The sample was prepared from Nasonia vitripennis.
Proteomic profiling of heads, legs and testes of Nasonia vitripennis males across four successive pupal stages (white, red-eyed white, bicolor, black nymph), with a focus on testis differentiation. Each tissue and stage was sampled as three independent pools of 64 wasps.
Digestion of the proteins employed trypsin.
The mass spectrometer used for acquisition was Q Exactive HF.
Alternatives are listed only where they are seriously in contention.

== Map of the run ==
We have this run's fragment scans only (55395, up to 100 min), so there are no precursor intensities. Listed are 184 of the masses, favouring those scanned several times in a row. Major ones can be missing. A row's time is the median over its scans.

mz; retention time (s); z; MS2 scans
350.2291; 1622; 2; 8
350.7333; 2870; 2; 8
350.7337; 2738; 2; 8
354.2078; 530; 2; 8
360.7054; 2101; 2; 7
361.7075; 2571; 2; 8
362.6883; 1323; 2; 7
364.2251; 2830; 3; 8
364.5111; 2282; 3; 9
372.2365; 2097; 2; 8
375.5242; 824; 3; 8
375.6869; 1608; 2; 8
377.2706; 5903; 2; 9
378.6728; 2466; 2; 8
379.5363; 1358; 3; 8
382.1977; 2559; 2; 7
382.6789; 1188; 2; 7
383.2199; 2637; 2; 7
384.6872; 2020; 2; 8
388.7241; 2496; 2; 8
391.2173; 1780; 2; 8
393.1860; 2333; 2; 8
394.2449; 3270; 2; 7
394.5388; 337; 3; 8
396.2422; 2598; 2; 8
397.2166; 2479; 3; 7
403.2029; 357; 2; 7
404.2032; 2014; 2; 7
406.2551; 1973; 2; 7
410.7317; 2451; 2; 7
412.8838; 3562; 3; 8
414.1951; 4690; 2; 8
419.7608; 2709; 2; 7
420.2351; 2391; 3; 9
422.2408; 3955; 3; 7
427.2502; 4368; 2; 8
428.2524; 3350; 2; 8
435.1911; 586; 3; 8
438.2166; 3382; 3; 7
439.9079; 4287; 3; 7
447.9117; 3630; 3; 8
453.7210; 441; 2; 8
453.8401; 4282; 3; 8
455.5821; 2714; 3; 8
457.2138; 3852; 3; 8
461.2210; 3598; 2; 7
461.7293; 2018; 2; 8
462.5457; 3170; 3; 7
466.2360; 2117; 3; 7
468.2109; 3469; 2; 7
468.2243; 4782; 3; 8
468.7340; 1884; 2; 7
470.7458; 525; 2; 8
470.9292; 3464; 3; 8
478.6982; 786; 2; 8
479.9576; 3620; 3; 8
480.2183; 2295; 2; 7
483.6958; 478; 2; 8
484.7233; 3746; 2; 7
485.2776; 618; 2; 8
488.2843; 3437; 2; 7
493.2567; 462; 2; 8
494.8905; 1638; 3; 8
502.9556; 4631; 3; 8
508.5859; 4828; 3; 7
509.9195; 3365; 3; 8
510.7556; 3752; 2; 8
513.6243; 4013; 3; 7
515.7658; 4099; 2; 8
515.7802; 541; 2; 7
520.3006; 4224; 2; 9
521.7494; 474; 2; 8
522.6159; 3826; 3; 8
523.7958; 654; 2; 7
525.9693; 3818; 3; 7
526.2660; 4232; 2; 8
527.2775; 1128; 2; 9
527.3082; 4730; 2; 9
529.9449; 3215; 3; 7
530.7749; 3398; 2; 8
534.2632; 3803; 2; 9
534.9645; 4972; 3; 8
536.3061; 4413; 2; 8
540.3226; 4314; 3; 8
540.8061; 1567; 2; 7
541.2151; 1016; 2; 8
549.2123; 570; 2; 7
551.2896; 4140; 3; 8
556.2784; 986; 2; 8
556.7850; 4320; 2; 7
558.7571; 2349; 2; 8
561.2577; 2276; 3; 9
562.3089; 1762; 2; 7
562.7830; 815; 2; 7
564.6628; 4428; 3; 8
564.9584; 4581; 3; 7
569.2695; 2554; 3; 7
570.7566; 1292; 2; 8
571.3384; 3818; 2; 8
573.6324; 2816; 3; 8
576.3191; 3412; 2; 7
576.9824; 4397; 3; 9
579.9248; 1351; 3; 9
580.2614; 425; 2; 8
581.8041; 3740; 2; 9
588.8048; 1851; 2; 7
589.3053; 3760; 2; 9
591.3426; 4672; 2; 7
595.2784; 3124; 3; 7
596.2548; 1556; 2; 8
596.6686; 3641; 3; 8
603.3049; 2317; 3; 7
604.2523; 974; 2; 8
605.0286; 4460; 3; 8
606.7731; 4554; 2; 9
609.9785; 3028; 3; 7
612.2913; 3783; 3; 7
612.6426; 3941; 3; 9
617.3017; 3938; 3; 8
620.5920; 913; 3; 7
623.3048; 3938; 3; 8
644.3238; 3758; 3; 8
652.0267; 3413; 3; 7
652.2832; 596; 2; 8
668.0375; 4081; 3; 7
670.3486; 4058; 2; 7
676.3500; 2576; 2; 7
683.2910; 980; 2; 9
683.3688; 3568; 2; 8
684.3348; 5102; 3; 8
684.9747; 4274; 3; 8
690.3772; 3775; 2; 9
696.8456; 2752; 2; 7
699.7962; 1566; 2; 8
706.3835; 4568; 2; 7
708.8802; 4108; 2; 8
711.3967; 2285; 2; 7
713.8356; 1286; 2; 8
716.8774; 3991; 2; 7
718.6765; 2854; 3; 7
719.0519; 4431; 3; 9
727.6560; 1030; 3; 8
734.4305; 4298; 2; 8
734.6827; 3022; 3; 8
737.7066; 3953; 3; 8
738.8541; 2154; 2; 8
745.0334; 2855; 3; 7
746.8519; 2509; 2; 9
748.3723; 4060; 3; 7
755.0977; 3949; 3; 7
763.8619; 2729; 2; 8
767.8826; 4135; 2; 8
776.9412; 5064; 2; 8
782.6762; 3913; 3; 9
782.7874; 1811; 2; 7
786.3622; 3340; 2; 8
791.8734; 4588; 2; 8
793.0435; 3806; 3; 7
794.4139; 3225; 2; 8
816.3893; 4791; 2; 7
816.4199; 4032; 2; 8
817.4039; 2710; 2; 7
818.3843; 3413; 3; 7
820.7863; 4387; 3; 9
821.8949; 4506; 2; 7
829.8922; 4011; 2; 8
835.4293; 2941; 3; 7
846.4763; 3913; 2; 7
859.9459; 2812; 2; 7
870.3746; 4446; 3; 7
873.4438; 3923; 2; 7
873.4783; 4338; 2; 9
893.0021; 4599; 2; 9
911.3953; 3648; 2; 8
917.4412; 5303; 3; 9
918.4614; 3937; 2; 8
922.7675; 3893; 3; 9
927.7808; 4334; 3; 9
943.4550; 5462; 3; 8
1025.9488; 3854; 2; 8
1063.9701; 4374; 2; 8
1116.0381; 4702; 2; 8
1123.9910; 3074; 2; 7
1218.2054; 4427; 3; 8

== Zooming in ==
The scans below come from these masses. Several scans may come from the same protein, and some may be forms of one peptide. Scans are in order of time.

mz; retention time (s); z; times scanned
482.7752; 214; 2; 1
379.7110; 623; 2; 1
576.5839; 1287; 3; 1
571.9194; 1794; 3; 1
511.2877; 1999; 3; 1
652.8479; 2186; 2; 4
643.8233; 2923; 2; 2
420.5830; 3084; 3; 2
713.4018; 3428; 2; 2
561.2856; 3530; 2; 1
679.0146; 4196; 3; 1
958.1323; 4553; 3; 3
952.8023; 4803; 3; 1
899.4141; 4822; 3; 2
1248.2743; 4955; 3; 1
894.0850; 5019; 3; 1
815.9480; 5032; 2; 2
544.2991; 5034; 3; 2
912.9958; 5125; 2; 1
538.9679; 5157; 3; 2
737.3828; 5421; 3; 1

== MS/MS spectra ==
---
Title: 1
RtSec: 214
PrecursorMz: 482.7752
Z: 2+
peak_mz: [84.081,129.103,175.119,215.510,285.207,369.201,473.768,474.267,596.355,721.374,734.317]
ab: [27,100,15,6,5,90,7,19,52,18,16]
Marked peaks:
y1 175.119
y3 369.201
b2 285.207
b5 596.355
prec-18^2 473.768
prec-17^2 474.267
K-17 immonium 84.081
Possible sequences:
  KRVPDHGR (0.90)

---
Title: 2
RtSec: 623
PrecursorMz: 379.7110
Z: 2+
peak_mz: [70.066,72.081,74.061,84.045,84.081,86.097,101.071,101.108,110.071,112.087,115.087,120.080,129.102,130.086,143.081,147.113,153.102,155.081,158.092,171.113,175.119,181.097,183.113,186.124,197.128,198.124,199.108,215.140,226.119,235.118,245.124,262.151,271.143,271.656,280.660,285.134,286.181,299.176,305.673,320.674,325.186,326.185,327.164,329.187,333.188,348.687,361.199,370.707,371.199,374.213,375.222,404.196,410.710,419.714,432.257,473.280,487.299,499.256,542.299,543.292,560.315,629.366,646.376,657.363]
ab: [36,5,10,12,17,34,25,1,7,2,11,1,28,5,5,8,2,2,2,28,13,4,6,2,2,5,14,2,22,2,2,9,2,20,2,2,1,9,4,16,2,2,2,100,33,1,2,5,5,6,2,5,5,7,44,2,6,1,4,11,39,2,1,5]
Marked peaks:
y1 175.119
y2 262.151
y3 333.188
y4 432.257
y5 560.315
y5^2 280.660
y6 657.363
y6^2 329.187
b2 199.108
b3 327.164
y1-17 158.092
y2-17 245.124
y5-18 542.299
y5-17 543.292
y5-18^2 271.656
y6-17^2 320.674
b2-18 181.097
a1 74.061
a2 171.113
prec-18^2 370.707
prec-17^2 371.199
PQ-28 internal 198.124
PQ internal 226.119
PQV internal 325.186
P immonium 70.066
V immonium 72.081
Q-17 immonium 84.045
Q immonium 101.071
R-17 immonium 112.087
Possible sequences:
  TPQVASR (0.99)

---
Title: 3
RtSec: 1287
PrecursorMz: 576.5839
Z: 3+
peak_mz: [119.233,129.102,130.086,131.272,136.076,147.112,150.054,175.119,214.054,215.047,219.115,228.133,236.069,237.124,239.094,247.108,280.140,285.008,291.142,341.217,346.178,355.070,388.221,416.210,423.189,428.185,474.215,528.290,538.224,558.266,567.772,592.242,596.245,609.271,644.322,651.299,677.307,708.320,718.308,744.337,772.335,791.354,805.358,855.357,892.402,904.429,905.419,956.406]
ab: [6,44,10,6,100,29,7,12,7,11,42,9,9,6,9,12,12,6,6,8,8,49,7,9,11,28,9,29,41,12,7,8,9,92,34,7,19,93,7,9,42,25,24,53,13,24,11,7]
Marked peaks:
y1 147.112
y3 423.189
y4 538.224
y5 651.299
y6 708.320
y7 855.357
y7^2 428.185
y8 956.406
b3 280.140
b7 609.271
b8 772.335
y1-18 129.102
y1-17 130.086
y4-64 474.215
y6-64 644.322
y7-64 791.354
y8-64 892.402
b7-17 592.242
a8 744.337
Y immonium 136.076
Possible sequences:
  AAHNSGAYTM(ox)GLDM(ox)EK (0.99)

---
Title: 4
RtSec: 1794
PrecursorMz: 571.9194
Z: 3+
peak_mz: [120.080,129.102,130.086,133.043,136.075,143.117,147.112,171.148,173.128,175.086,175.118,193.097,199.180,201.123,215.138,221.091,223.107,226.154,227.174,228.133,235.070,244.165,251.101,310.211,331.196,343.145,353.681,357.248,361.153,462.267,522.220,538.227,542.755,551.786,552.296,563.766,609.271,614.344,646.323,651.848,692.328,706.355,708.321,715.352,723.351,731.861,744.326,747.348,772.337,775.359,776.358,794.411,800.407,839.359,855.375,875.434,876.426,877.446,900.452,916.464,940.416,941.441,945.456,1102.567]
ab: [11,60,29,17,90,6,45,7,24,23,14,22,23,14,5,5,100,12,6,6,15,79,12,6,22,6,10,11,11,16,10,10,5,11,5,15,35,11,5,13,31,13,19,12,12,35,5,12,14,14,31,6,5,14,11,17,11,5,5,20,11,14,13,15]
Marked peaks:
y1 147.112
y4 522.220
y6 692.328
y7 839.359
y8 940.416
b6 538.227
b7 609.271
b8 772.337
y1-18 129.102
y1-17 130.086
y7-64 775.359
b9-18 855.375
Y immonium 136.075
y7-64 M+1 776.358
Possible sequences:
  AAHNSGAYTM(ox)GLDMEK selected as M+2 (0.85)
  something unlisted (0.15)

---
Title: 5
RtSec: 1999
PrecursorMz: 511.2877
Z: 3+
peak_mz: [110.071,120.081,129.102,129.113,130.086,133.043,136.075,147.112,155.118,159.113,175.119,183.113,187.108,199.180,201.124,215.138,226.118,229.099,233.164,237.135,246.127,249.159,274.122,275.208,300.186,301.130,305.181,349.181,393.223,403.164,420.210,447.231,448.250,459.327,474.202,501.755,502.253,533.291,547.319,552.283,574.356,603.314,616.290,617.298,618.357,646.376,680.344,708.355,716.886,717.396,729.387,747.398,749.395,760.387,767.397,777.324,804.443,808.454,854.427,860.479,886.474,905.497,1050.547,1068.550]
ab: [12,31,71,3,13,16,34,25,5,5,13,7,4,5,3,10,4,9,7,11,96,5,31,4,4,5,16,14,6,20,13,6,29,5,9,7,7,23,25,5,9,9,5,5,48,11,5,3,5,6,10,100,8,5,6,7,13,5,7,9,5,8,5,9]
Marked peaks:
y1 147.112
y3 305.181
y4 420.210
y5 533.291
y6 646.376
y8 804.443
y9 905.497
y10 1068.550
y11^2 603.314
y13^2 716.886
b7^2 393.223
b8 886.474
y1-18 129.102
y1-17 130.086
y10-18 1050.547
b3-18^2 155.118
H immonium 110.071
Y immonium 136.075
Possible sequences:
  VKVHYTGTLLDGTK (0.99)
Probably co-isolated: C(cam)LEAVVSSR/2 at m/z 510.76, with y1 175.119, b2 274.122, y3 349.181, b3 403.164, y4 448.250, b4 474.202, y5 547.319, y6 618.357, y7 747.398, y8 860.479

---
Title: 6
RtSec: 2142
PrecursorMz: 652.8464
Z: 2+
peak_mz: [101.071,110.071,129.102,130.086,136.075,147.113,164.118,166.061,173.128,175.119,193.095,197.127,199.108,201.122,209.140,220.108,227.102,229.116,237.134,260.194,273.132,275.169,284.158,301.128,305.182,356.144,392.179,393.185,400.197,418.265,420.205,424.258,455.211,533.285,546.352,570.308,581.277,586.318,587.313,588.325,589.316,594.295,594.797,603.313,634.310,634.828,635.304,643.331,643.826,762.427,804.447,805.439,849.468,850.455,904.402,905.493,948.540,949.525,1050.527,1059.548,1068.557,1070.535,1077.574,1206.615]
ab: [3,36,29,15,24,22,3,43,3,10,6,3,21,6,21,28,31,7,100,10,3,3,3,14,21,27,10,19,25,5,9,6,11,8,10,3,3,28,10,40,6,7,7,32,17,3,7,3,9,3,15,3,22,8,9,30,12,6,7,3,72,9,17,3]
Against scan 5, this peptide measures about 227.16 Da lighter. Shared peaks include that scan's y1, y3, y4, y8, y9, y10 and y11^2.
Marked peaks:
y1 147.113
y3 305.182
y4 420.205
y8 804.447
y9 905.493
y10 1068.557
y11^2 603.313
b2 237.134
b3 400.197
y1-18 129.102
y1-17 130.086
y11-17^2 594.797
a2 209.140
LD-28 internal 201.122
LD internal 229.116
HY-28 internal 273.132
HY internal 301.128
H immonium 110.071
Y immonium 136.075
Possible sequences:
  VHYTGTLLDGTK (0.99)

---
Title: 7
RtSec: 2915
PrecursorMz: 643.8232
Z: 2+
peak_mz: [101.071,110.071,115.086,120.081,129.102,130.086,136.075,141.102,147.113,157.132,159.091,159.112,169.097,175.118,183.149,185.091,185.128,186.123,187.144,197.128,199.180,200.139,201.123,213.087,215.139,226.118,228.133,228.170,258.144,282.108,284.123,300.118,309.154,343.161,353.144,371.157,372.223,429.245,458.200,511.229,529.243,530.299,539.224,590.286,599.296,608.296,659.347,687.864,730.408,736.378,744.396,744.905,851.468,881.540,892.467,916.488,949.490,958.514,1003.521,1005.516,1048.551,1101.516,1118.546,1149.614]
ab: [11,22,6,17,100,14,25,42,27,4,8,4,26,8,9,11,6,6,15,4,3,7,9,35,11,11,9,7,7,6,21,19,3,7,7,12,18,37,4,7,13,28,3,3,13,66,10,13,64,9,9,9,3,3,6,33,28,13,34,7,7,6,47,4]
Marked peaks:
y1 147.113
y3 372.223
y4 429.245
y7 730.408
y8 916.488
y9 1003.521
y10 1118.546
b2 169.097
b3 284.123
b4 371.157
y1-18 129.102
y1-17 130.086
y2-17 258.144
y10-17 1101.516
y11-18^2 599.296
b4-18 353.144
b5-18 539.224
a2 141.102
a4 343.161
PD-28 internal 185.091
LT-28 internal 187.144
LT-18 internal 197.128
SL internal 201.123
PD internal 213.087
LT internal 215.139
PQ internal 226.118
PDS-18 internal 282.108
PDS internal 300.118
Q immonium 101.071
W immonium 159.091
Possible sequences:
  APDSWSLTGPQK (0.99)

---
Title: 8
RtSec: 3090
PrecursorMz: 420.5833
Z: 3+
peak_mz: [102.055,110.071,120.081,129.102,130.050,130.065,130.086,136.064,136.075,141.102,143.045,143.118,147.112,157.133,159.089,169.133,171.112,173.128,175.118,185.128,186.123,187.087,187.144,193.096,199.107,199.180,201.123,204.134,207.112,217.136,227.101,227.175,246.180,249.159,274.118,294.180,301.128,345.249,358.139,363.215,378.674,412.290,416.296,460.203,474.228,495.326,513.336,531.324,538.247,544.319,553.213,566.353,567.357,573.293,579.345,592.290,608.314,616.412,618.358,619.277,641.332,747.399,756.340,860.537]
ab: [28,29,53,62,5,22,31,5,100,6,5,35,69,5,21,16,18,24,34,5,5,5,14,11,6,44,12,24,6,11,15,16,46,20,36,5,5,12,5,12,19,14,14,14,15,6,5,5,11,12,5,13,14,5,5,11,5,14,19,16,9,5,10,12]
Marked peaks:
y1 147.112
y2 246.180
y3 345.249
y3^2 173.128
y4 531.324
y5 618.358
y6 747.399
b4 412.290
b5 513.336
y1-18 129.102
y1-17 130.086
b3-18^2 141.102
b5-18 495.326
E immonium 102.055
W immonium 159.089
Possible sequences:
  KLGITESWVVK (0.99)

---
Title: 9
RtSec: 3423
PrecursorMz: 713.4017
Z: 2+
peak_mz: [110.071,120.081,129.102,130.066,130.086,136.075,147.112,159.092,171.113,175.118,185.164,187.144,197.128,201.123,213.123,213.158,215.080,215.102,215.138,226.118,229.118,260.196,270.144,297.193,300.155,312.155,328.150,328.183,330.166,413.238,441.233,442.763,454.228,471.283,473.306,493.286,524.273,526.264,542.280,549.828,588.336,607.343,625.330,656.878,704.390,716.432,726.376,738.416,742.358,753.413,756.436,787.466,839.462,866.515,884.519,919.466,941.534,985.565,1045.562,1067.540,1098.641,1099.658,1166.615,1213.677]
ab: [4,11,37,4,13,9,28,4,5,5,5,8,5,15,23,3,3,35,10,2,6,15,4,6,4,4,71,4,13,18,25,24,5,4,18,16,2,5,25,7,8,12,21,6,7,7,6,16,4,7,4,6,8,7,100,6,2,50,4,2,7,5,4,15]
Marked peaks:
y1 147.112
y2 260.196
y5 473.306
y6 588.336
y7 716.432
y8 787.466
y9 884.519
y9^2 442.763
y10 985.565
y10^2 493.286
y11 1098.641
y11^2 549.828
y12 1213.677
y12^2 607.343
y13^2 656.878
b2 213.123
b3 328.150
b4 441.233
b5 542.280
b11 1067.540
y1-18 129.102
y1-17 130.086
y9-18 866.515
b5-18 524.273
a3 300.155
a4 413.238
prec-18^2 704.390
VL-28 internal 185.164
IT-28 internal 187.144
IT-18 internal 197.128
DI-28 internal 201.123
VL internal 213.158
VD internal 215.102
IT internal 215.138
DI internal 229.118
TPA internal 270.144
PAK internal 297.193
DIT-18 internal 312.155
DIT internal 330.166
PAKDGG internal 526.264
Possible sequences:
  (ac)-AVDITPAKDGGVLK (0.99)

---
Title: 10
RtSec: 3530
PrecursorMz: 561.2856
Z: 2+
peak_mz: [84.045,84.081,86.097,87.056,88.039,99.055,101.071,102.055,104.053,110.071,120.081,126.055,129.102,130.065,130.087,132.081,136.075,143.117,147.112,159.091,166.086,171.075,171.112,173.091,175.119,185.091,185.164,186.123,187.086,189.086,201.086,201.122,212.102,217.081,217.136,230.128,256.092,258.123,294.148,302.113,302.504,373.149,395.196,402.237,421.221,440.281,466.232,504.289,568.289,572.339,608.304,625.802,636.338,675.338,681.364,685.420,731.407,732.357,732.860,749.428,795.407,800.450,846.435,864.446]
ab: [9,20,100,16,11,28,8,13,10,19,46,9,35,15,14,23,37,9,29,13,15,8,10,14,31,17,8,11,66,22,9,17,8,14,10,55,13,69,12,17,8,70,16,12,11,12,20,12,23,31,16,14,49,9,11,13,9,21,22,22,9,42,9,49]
Marked peaks:
y1 147.112
y2 294.148
y3 395.196
y4 466.232
y6 636.338
y7 749.428
y8 864.446
b2 258.123
b3 373.149
y1-18 129.102
y1-17 130.087
y4-64 402.237
y6-64 572.339
y7-64 685.420
y7-18 731.407
y8-64 800.450
y8-18 846.435
a2 230.128
K-17 immonium 84.081
L/I immonium 86.097
D immonium 88.039
M immonium 104.053
W immonium 159.091
Possible sequences:
  AWDIGIATM(ox)K (0.99)

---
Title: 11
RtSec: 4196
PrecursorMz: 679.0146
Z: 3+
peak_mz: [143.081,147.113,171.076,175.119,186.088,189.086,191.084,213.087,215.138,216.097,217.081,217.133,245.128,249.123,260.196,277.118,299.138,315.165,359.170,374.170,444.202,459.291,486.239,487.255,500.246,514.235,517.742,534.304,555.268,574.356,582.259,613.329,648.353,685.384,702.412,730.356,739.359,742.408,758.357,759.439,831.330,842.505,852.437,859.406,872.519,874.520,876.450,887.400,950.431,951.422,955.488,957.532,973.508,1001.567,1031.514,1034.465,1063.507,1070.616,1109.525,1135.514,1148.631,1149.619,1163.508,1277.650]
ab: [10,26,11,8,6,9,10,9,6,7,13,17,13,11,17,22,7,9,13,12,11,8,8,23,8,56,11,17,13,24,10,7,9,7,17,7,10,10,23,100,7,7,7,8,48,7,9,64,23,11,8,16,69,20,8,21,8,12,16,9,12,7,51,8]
Marked peaks:
y1 147.113
y2 260.196
y5 574.356
y6 702.412
y7 759.439
y8 872.519
y9 1001.567
y10 1148.631
b4 514.235
b6 758.357
b7 887.400
b7^2 444.202
b8 1034.465
b8^2 517.742
b9 1163.508
b9^2 582.259
y6-17 685.384
y7-17 742.408
a4 486.239
a7 859.406
a9 1135.514
GQ internal 186.088
QS internal 216.097
PF-28 internal 217.133
PF internal 245.128
FE-28 internal 249.123
FE internal 277.118
SQV internal 315.165
PFE internal 374.170
Possible sequences:
  DRNQPFEFELGQSQVIK (0.99)
Probably co-isolated: M(ox)KGPIYDEIPDLNPVYR/3 at m/z 679.34, with y1 175.119, y4 534.304, y7 876.450, b8 950.431, y8 973.508, b9 1063.507

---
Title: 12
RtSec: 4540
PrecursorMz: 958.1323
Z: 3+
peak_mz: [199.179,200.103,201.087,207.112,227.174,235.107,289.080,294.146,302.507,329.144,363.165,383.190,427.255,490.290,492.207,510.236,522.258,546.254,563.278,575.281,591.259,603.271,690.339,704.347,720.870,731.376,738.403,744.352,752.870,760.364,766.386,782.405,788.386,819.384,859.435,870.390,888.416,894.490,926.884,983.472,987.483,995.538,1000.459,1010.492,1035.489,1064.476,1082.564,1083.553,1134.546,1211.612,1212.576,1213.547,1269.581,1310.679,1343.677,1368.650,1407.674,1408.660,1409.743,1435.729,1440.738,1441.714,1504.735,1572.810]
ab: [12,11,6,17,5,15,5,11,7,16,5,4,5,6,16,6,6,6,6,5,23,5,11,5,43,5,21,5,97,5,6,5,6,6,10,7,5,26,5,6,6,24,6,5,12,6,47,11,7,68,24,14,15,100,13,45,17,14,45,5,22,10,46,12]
Marked peaks:
y2 294.146
y4 522.258
y6 782.405
y9^2 563.278
y12 1407.674
y12^2 704.347
y13 1504.735
y13^2 752.870
y15^2 859.435
b2 235.107
b5 510.236
b8 766.386
b12 1269.581
b13 1368.650
y6-17^2 383.190
y12-64 1343.677
y13-64 1440.738
y13-64^2 720.870
y13-17^2 744.352
a2 207.112
GAA internal 200.103
PEYNV internal 603.271
Possible sequences:
  YAFGAAGKPEYNVPPNADVEFIVEM(ox)K (0.90)

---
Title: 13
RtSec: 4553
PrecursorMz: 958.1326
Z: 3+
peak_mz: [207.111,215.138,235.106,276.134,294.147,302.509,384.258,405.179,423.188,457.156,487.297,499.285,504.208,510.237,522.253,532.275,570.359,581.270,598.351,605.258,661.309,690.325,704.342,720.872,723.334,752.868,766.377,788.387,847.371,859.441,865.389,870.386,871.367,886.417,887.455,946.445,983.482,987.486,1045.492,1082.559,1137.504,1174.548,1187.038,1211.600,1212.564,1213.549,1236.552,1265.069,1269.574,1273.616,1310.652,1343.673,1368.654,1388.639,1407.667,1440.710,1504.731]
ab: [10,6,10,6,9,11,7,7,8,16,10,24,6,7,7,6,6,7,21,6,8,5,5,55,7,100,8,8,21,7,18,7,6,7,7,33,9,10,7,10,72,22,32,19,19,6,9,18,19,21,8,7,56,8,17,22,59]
Same precursor as scan 12 and at about the same time. The peaks in common include that scan's b12, b13, y2, y4, y12, y12^2, y13 and y13^2.
Marked peaks:
y2 294.147
y3 423.188
y4 522.253
y12 1407.667
y12^2 704.342
y13 1504.731
y13^2 752.868
b2 235.106
b5 510.237
b6 581.270
b8 766.377
b12 1269.574
b13 1368.654
y2-18 276.134
y3-18 405.179
y12-64 1343.673
y13-64^2 720.872
y18-17^2 1045.492
a2 207.111
PEYN internal 504.208
Possible sequences:
  YAFGAAGKPEYNVPPNADVEFIVEM(ox)K (0.90)

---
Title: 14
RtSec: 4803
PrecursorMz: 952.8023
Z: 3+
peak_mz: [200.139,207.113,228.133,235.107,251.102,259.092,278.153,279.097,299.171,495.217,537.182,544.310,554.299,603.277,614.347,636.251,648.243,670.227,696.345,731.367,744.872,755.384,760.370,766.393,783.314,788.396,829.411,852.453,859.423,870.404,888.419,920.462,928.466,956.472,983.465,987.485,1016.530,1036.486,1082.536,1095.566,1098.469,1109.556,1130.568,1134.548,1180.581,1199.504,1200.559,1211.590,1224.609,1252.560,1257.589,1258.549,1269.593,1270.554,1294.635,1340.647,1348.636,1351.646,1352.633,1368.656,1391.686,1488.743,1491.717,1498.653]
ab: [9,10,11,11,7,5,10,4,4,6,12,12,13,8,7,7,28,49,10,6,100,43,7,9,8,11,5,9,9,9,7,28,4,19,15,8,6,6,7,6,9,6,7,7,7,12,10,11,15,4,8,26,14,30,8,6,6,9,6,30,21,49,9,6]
Compared with scan 12, the neutral mass is about 15.99 Da lighter. Recurring here: scan 12's b2, b8, b12 and b13. Shifted by that mass, divided by the ion's charge: that scan's y2 to 278.153, y12 to 1391.686, y12^2 to 696.345, y13 to 1488.743, y13^2 to 744.872.
Marked peaks:
y2 278.153
y9 1109.556
y10 1180.581
y11 1294.635
y12 1391.686
y12^2 696.345
y13 1488.743
y13^2 744.872
b2 235.107
b8 766.393
b12 1269.593
b13 1368.656
b12-17 1252.560
b13-17 1351.646
a2 207.113
PPNAD internal 495.217
PEYNV internal 603.277
Possible sequences:
  YAFGAAGKPEYNVPPNADVEFIVEMK (0.90)

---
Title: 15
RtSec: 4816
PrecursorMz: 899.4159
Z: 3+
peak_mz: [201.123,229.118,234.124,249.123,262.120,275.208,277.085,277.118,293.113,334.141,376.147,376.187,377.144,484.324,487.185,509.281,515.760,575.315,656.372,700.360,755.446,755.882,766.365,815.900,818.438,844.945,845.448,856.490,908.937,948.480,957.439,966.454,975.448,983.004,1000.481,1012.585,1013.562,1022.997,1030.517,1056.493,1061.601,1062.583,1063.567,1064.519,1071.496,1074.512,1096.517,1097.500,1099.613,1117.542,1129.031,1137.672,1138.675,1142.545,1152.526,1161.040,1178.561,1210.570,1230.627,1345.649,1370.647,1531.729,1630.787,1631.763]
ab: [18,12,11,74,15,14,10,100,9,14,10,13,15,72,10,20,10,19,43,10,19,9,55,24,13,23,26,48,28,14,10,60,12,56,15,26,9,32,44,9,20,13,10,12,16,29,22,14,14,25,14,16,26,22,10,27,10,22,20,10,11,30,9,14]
Marked peaks:
y5 575.315
y7 818.438
y9 1030.517
y9^2 515.760
y10 1117.542
y11 1230.627
y12 1345.649
y14 1531.729
y14^2 766.365
y15 1630.787
y15^2 815.900
y16^2 908.937
y17^2 966.454
y18^2 1022.997
y19^2 1096.517
y20^2 1161.040
y21^2 1210.570
b2 277.118
b3 376.187
y17-18^2 957.439
y19-64^2 1064.519
y20-64^2 1129.031
y20-17^2 1152.526
y21-64^2 1178.561
a2 249.123
LS internal 201.123
EV internal 229.118
EM(ox) internal 277.085
Possible sequences:
  FEVEM(ox)IDWVGEDLSPDKDEGITR (0.99)

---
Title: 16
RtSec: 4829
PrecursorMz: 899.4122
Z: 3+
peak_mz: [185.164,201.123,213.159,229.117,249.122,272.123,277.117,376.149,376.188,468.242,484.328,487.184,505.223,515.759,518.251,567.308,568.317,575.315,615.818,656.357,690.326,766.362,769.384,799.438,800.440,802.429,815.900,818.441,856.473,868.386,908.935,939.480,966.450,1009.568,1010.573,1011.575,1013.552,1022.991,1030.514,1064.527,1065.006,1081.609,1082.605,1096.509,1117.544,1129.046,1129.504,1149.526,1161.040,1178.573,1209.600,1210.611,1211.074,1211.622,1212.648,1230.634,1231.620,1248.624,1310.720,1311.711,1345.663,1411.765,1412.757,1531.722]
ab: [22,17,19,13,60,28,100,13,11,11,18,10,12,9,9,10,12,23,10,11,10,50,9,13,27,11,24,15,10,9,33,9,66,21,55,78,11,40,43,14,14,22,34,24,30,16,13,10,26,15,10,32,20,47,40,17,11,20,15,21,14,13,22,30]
The same precursor as scan 15 and at about the same time. Recurring here: that scan's y14, y14^2, y15^2, y16^2, y17^2, y18^2, y19^2 and y20^2.
Marked peaks:
y5 575.315
y7 818.441
y9 1030.514
y9^2 515.759
y10 1117.544
y11 1230.634
y11^2 615.818
y12 1345.663
y14 1531.722
y14^2 766.362
y15^2 815.900
y16^2 908.935
y17^2 966.450
y18^2 1022.991
y19^2 1096.509
y20^2 1161.040
b2 277.117
b3 376.188
b4 505.223
a2 249.122
LS internal 201.123
EV internal 229.117
Possible sequences:
  FEVEM(ox)IDWVGEDLSPDKDEGITR (0.90)

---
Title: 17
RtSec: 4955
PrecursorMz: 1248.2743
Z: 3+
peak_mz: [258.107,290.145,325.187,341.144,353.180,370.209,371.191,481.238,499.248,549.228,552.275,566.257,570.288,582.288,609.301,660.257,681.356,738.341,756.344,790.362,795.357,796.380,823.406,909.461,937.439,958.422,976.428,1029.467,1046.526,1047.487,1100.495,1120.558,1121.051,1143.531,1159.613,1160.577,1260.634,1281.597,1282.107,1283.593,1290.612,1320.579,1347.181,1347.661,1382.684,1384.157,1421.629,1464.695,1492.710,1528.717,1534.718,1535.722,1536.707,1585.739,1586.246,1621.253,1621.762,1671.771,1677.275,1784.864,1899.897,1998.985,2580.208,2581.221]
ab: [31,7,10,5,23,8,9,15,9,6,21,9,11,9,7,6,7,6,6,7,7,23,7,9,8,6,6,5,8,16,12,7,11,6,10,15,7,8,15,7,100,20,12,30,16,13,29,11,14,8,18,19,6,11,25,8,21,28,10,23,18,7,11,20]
Marked peaks:
y2 290.145
y4 566.257
y7 823.406
y8 937.439
y9 1100.495
y11 1320.579
y12 1421.629
y13 1534.718
y14 1671.771
y15 1784.864
y16 1899.897
y17 1998.985
y20^2 1120.558
y23 2580.208
y23^2 1290.612
y24^2 1347.181
y25^2 1382.684
y27^2 1492.710
y29^2 1585.739
y30^2 1621.253
b2 258.107
b3 371.191
b4 499.248
b5 570.288
b7 756.344
b9 976.428
b10 1047.487
b11 1160.577
y4-17 549.228
y23-18^2 1281.597
y23-17^2 1282.107
b3-18 353.180
b4-18 481.238
b5-18 552.275
b6-18 609.301
b7-18 738.341
b8-18 795.357
b9-18 958.422
b10-18 1029.467
b11-17 1143.531
IPN internal 325.187
PNE internal 341.144
QIQ internal 370.209
PNEGAL internal 582.288
y20^2 M+1 1121.051
y13 M+1 1535.722
y29^2 M+1 1586.246
y30^2 M+1 1621.762
y23 M+1 2581.221
Possible sequences:
  EQIQAGEGYAIPNEGALVDIHLTGYYNGTVFEDR selected as M+3 (0.99)

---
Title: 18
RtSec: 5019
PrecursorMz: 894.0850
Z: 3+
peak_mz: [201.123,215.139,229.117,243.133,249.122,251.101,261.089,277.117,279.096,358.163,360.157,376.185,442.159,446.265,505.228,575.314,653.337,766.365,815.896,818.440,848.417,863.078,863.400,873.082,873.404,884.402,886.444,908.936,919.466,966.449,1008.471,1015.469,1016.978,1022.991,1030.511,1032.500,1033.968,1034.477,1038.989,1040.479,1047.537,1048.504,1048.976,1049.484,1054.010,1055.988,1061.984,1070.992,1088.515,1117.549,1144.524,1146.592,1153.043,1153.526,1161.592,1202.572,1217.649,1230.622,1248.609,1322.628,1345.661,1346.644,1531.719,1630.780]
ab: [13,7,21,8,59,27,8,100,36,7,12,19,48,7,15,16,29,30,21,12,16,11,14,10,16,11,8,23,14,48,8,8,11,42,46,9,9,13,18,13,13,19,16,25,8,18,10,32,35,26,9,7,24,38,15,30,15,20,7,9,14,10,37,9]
Compared with scan 16, this peptide measures about 15.98 Da lighter. Shared peaks include that scan's y11, y12, y14, y14^2, y15^2, y16^2, y17^2 and y18^2. Shifted by that mass, divided by the ion's charge: scan 16's y19^2 to 1088.515, y20^2 to 1153.043.
Marked peaks:
y4 446.265
y5 575.314
y7 818.440
y9 1030.511
y10 1117.549
y11 1230.622
y12 1345.661
y14 1531.719
y14^2 766.365
y15 1630.780
y15^2 815.896
y16^2 908.936
y17^2 966.449
y18^2 1022.991
y19^2 1088.515
y20^2 1153.043
y21^2 1202.572
b2 277.117
b3 376.185
b4 505.228
y20-17^2 1144.524
a2 249.122
LS internal 201.123
IT internal 215.139
EV internal 229.117
EM internal 261.089
EVE internal 358.163
VEM internal 360.157
Possible sequences:
  FEVEMIDWVGEDLSPDKDEGITR (0.99)

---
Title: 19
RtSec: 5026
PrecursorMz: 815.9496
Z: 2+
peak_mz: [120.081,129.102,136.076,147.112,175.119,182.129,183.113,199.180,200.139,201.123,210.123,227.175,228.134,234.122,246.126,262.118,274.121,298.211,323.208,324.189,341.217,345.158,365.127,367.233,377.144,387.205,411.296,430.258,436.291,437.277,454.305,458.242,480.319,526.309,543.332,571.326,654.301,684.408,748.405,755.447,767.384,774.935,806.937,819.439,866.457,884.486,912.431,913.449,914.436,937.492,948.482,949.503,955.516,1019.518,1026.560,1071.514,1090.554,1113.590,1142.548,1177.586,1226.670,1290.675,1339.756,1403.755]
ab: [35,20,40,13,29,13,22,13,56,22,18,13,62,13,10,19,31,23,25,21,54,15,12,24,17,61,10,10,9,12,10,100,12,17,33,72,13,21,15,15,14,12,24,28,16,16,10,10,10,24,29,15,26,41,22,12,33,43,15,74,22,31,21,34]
Marked peaks:
y1 175.119
y6 748.405
y7 819.439
y8 948.482
y9 1019.518
y10 1090.554
y11 1177.586
y12 1290.675
y13 1403.755
b2 228.134
b3 341.217
b4 454.305
y6-64 684.408
y8-64 884.486
y9-64 955.516
y10-64 1026.560
y11-64 1113.590
y12-64 1226.670
y13-64 1339.756
b2-18 210.123
b3-18 323.208
b3-17 324.189
b4-18 436.291
b4-17 437.277
b9-17 866.457
b10-17 937.492
a2 200.139
prec-18^2 806.937
LS-18 internal 183.113
LL-28 internal 199.180
LS internal 201.123
LL internal 227.175
Possible sequences:
  QVLLSAAEAAEM(ox)ILR (0.90)

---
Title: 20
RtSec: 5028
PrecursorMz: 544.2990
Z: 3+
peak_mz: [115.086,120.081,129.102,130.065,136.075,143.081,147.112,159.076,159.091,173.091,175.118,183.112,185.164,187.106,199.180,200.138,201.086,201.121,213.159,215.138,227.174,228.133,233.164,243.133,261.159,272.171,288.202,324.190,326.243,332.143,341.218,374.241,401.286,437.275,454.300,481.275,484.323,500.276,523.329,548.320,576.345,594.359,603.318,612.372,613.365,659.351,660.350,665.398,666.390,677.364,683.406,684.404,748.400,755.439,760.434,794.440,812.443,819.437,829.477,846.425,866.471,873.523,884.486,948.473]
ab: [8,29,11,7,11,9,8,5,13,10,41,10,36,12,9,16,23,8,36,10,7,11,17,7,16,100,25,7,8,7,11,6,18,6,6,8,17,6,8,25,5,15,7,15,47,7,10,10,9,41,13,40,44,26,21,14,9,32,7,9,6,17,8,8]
The same neutral mass as scan 19, in a different charge state and at about the same time. Recurring here: that scan's b2, b3, b4, y1, y6, y7 and y8.
Marked peaks:
y1 175.118
y2 288.202
y3 401.286
y4 548.320
y5 677.364
y6 748.400
y7 819.437
y8 948.473
b2 228.133
b3 341.218
b4 454.300
b6 612.372
b7 683.406
b8 812.443
y4-64 484.323
y5-64 613.365
y5-18 659.351
y6-64 684.404
y7-64 755.439
y8-64 884.486
b3-17 324.190
b4-17 437.275
b6-18 594.359
b7-18 665.398
b8-18 794.440
a2 200.138
VLL internal 326.243
Possible sequences:
  QVLLSAAEAAEM(ox)ILR (0.99)

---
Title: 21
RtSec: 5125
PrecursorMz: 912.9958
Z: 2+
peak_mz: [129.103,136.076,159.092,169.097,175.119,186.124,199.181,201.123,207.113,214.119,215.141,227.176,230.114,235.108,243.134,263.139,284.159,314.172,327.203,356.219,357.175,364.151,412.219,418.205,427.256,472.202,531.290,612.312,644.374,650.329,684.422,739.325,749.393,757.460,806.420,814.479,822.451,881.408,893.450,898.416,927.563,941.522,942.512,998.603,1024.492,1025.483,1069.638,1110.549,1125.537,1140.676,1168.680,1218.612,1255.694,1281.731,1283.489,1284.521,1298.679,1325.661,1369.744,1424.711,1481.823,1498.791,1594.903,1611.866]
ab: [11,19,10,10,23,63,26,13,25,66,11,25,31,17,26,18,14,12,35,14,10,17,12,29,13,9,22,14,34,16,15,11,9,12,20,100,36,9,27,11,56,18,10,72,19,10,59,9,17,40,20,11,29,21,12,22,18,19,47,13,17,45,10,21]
Marked peaks:
y1 175.119
y3 418.205
y4 531.290
y5 644.374
y6 757.460
y7 814.479
y8 927.563
y9 998.603
y10 1069.638
y11 1140.676
y12 1255.694
y13 1369.744
y14 1498.791
y15 1611.866
b2 214.119
b3 327.203
b7-17 739.325
b9-17 881.408
a2 186.124
LL-28 internal 199.181
LE-28 internal 215.141
LL internal 227.176
LE internal 243.134
LEN internal 357.175
LEND internal 472.202
Possible sequences:
  NVLENDAAALGLLINER (0.99)
Probably co-isolated: LSTPTYGDLNHLVSLTMSGVTTC(cam)LR/3 at m/z 912.79, with b2 201.123, y5 650.329, y7 806.420, y8 893.450, y9 1024.492, y10 1125.537, y12 1325.661

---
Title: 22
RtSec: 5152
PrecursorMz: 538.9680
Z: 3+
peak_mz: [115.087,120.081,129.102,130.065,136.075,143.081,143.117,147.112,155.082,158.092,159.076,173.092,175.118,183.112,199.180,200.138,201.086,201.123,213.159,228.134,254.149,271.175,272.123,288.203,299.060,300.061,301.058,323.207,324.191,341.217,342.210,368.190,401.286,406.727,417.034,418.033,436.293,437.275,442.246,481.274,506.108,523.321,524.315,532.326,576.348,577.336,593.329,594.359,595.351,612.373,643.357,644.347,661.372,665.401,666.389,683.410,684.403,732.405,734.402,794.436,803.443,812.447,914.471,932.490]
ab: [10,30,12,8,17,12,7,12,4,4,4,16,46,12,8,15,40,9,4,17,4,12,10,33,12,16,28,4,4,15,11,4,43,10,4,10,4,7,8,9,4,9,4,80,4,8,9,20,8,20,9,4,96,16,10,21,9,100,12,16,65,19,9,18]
Relative to scan 20, this peptide measures about 15.99 Da lighter. Recurring here: that scan's b2, b3, b6, b7, b8, y1, y2 and y3. Shifted by that mass: scan 20's y4 to 532.326, y5 to 661.372, y6 to 732.405, y7 to 803.443, y8 to 932.490.
Marked peaks:
y1 175.118
y2 288.203
y3 401.286
y4 532.326
y5 661.372
y6 732.405
y7 803.443
y8 932.490
b2 228.134
b3 341.217
b6 612.373
b7 683.410
b8 812.447
y1-17 158.092
y2-17 271.175
y5-18 643.357
y5-17 644.347
y8-18 914.471
b3-18 323.207
b3-17 324.191
b4-18 436.293
b4-17 437.275
b5-18 523.321
b6-18 594.359
b6-17 595.351
b7-18 665.401
b7-17 666.389
b8-18 794.436
a2 200.138
AA-28 internal 115.087
AA internal 143.081
SA internal 159.076
AE-28 internal 173.092
LS-18 internal 183.112
AE internal 201.086
LS internal 201.123
VL internal 213.159
AAE internal 272.123
Possible sequences:
  QVLLSAAEAAEMILR (0.99)

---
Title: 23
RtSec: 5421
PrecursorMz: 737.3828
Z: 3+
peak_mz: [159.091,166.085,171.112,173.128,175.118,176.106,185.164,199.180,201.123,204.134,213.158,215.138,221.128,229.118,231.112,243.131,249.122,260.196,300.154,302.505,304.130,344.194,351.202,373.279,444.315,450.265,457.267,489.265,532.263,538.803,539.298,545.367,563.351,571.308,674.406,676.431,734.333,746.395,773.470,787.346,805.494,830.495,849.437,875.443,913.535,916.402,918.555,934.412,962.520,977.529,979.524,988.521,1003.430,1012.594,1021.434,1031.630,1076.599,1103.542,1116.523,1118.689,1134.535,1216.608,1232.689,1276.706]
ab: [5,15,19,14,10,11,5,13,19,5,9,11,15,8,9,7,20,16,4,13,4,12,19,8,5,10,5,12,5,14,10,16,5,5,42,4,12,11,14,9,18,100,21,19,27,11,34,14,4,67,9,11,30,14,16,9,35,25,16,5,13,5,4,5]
Marked peaks:
y2 260.196
y3 373.279
y4 444.315
y5 545.367
y6 674.406
y7 773.470
y8 830.495
y9 977.529
y9^2 489.265
y10 1076.599
y10^2 538.803
y12 1276.706
b2 249.122
b7 734.333
b9 934.412
b10 1021.434
b11 1134.535
y9-64 913.535
y9-64^2 457.267
y10-64 1012.594
b2-18 231.112
b3-18 344.194
b9-18 916.402
b10-18 1003.430
b11-18 1116.523
a2 221.128
IG internal 171.112
SI-28 internal 173.128
IV-28 internal 185.164
SI internal 201.123
IV internal 213.158
TI internal 215.138
VE internal 229.118
IGE internal 300.154
VM(ox)G internal 304.130
Possible sequences:
  FTIGEGEAESIVM(ox)GVETALLK (0.99)

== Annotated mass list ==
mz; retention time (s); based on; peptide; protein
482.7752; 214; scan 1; KRVPDHGR; T-complex protein 1 subunit beta (A0A7M7LNN9)
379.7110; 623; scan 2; TPQVASR; peptidylprolyl isomerase (A0A7M7Q270)
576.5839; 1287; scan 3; AAHNSGAYTM(ox)GLDM(ox)EK; T-complex protein 1 subunit beta (A0A7M7LNN9)
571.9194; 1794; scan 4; AAHNSGAYTM(ox)GLDMEK selected as M+2; T-complex protein 1 subunit beta (A0A7M7LNN9)
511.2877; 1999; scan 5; VKVHYTGTLLDGTK; peptidylprolyl isomerase (A0A7M7Q270)
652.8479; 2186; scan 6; VHYTGTLLDGTK; peptidylprolyl isomerase (A0A7M7Q270)
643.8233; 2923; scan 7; APDSWSLTGPQK; peptidylprolyl isomerase (A0A7M7Q270)
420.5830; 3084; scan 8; KLGITESWVVK; T-complex protein 1 subunit beta (A0A7M7LNN9)
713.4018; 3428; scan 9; (ac)-AVDITPAKDGGVLK; peptidylprolyl isomerase (A0A7M7Q270)
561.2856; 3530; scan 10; AWDIGIATM(ox)K; peptidylprolyl isomerase (A0A7M7Q270)
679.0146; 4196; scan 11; DRNQPFEFELGQSQVIK; peptidylprolyl isomerase (A0A7M7Q270)
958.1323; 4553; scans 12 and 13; YAFGAAGKPEYNVPPNADVEFIVEM(ox)K; peptidylprolyl isomerase (A0A7M7Q270)
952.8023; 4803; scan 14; YAFGAAGKPEYNVPPNADVEFIVEMK; peptidylprolyl isomerase (A0A7M7Q270)
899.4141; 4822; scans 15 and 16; FEVEM(ox)IDWVGEDLSPDKDEGITR; peptidylprolyl isomerase (A0A7M7Q270)
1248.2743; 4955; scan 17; EQIQAGEGYAIPNEGALVDIHLTGYYNGTVFEDR selected as M+3; peptidylprolyl isomerase (A0A7M7Q270)
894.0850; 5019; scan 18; FEVEMIDWVGEDLSPDKDEGITR; peptidylprolyl isomerase (A0A7M7Q270)
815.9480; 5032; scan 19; QVLLSAAEAAEM(ox)ILR; T-complex protein 1 subunit beta (A0A7M7LNN9)
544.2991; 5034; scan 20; QVLLSAAEAAEM(ox)ILR; T-complex protein 1 subunit beta (A0A7M7LNN9)
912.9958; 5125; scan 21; NVLENDAAALGLLINER; Protein BCCIP homolog (A0A7M7G3T7)
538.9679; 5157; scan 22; QVLLSAAEAAEMILR; T-complex protein 1 subunit beta (A0A7M7LNN9)
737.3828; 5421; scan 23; FTIGEGEAESIVM(ox)GVETALLK; peptidylprolyl isomerase (A0A7M7Q270)

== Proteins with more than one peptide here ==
- Scans 1, 3, 4, 8, 19, 20 and 22: 4 peptides of T-complex protein 1 subunit beta (A0A7M7LNN9). These scans cover residues 466-481, 489-499, 501-515 and 526-533 of its 534 residues.
- Scans 2, 5, 6, 7, 9, 10, 11, 12, 13, 14, 15, 16, 17, 18 and 23: 11 peptides of peptidylprolyl isomerase (A0A7M7Q270). These scans cover residues 2-15, 26-46, 52-78, 110-166, 170-190, 205-230 and 235-246 of its 461 residues.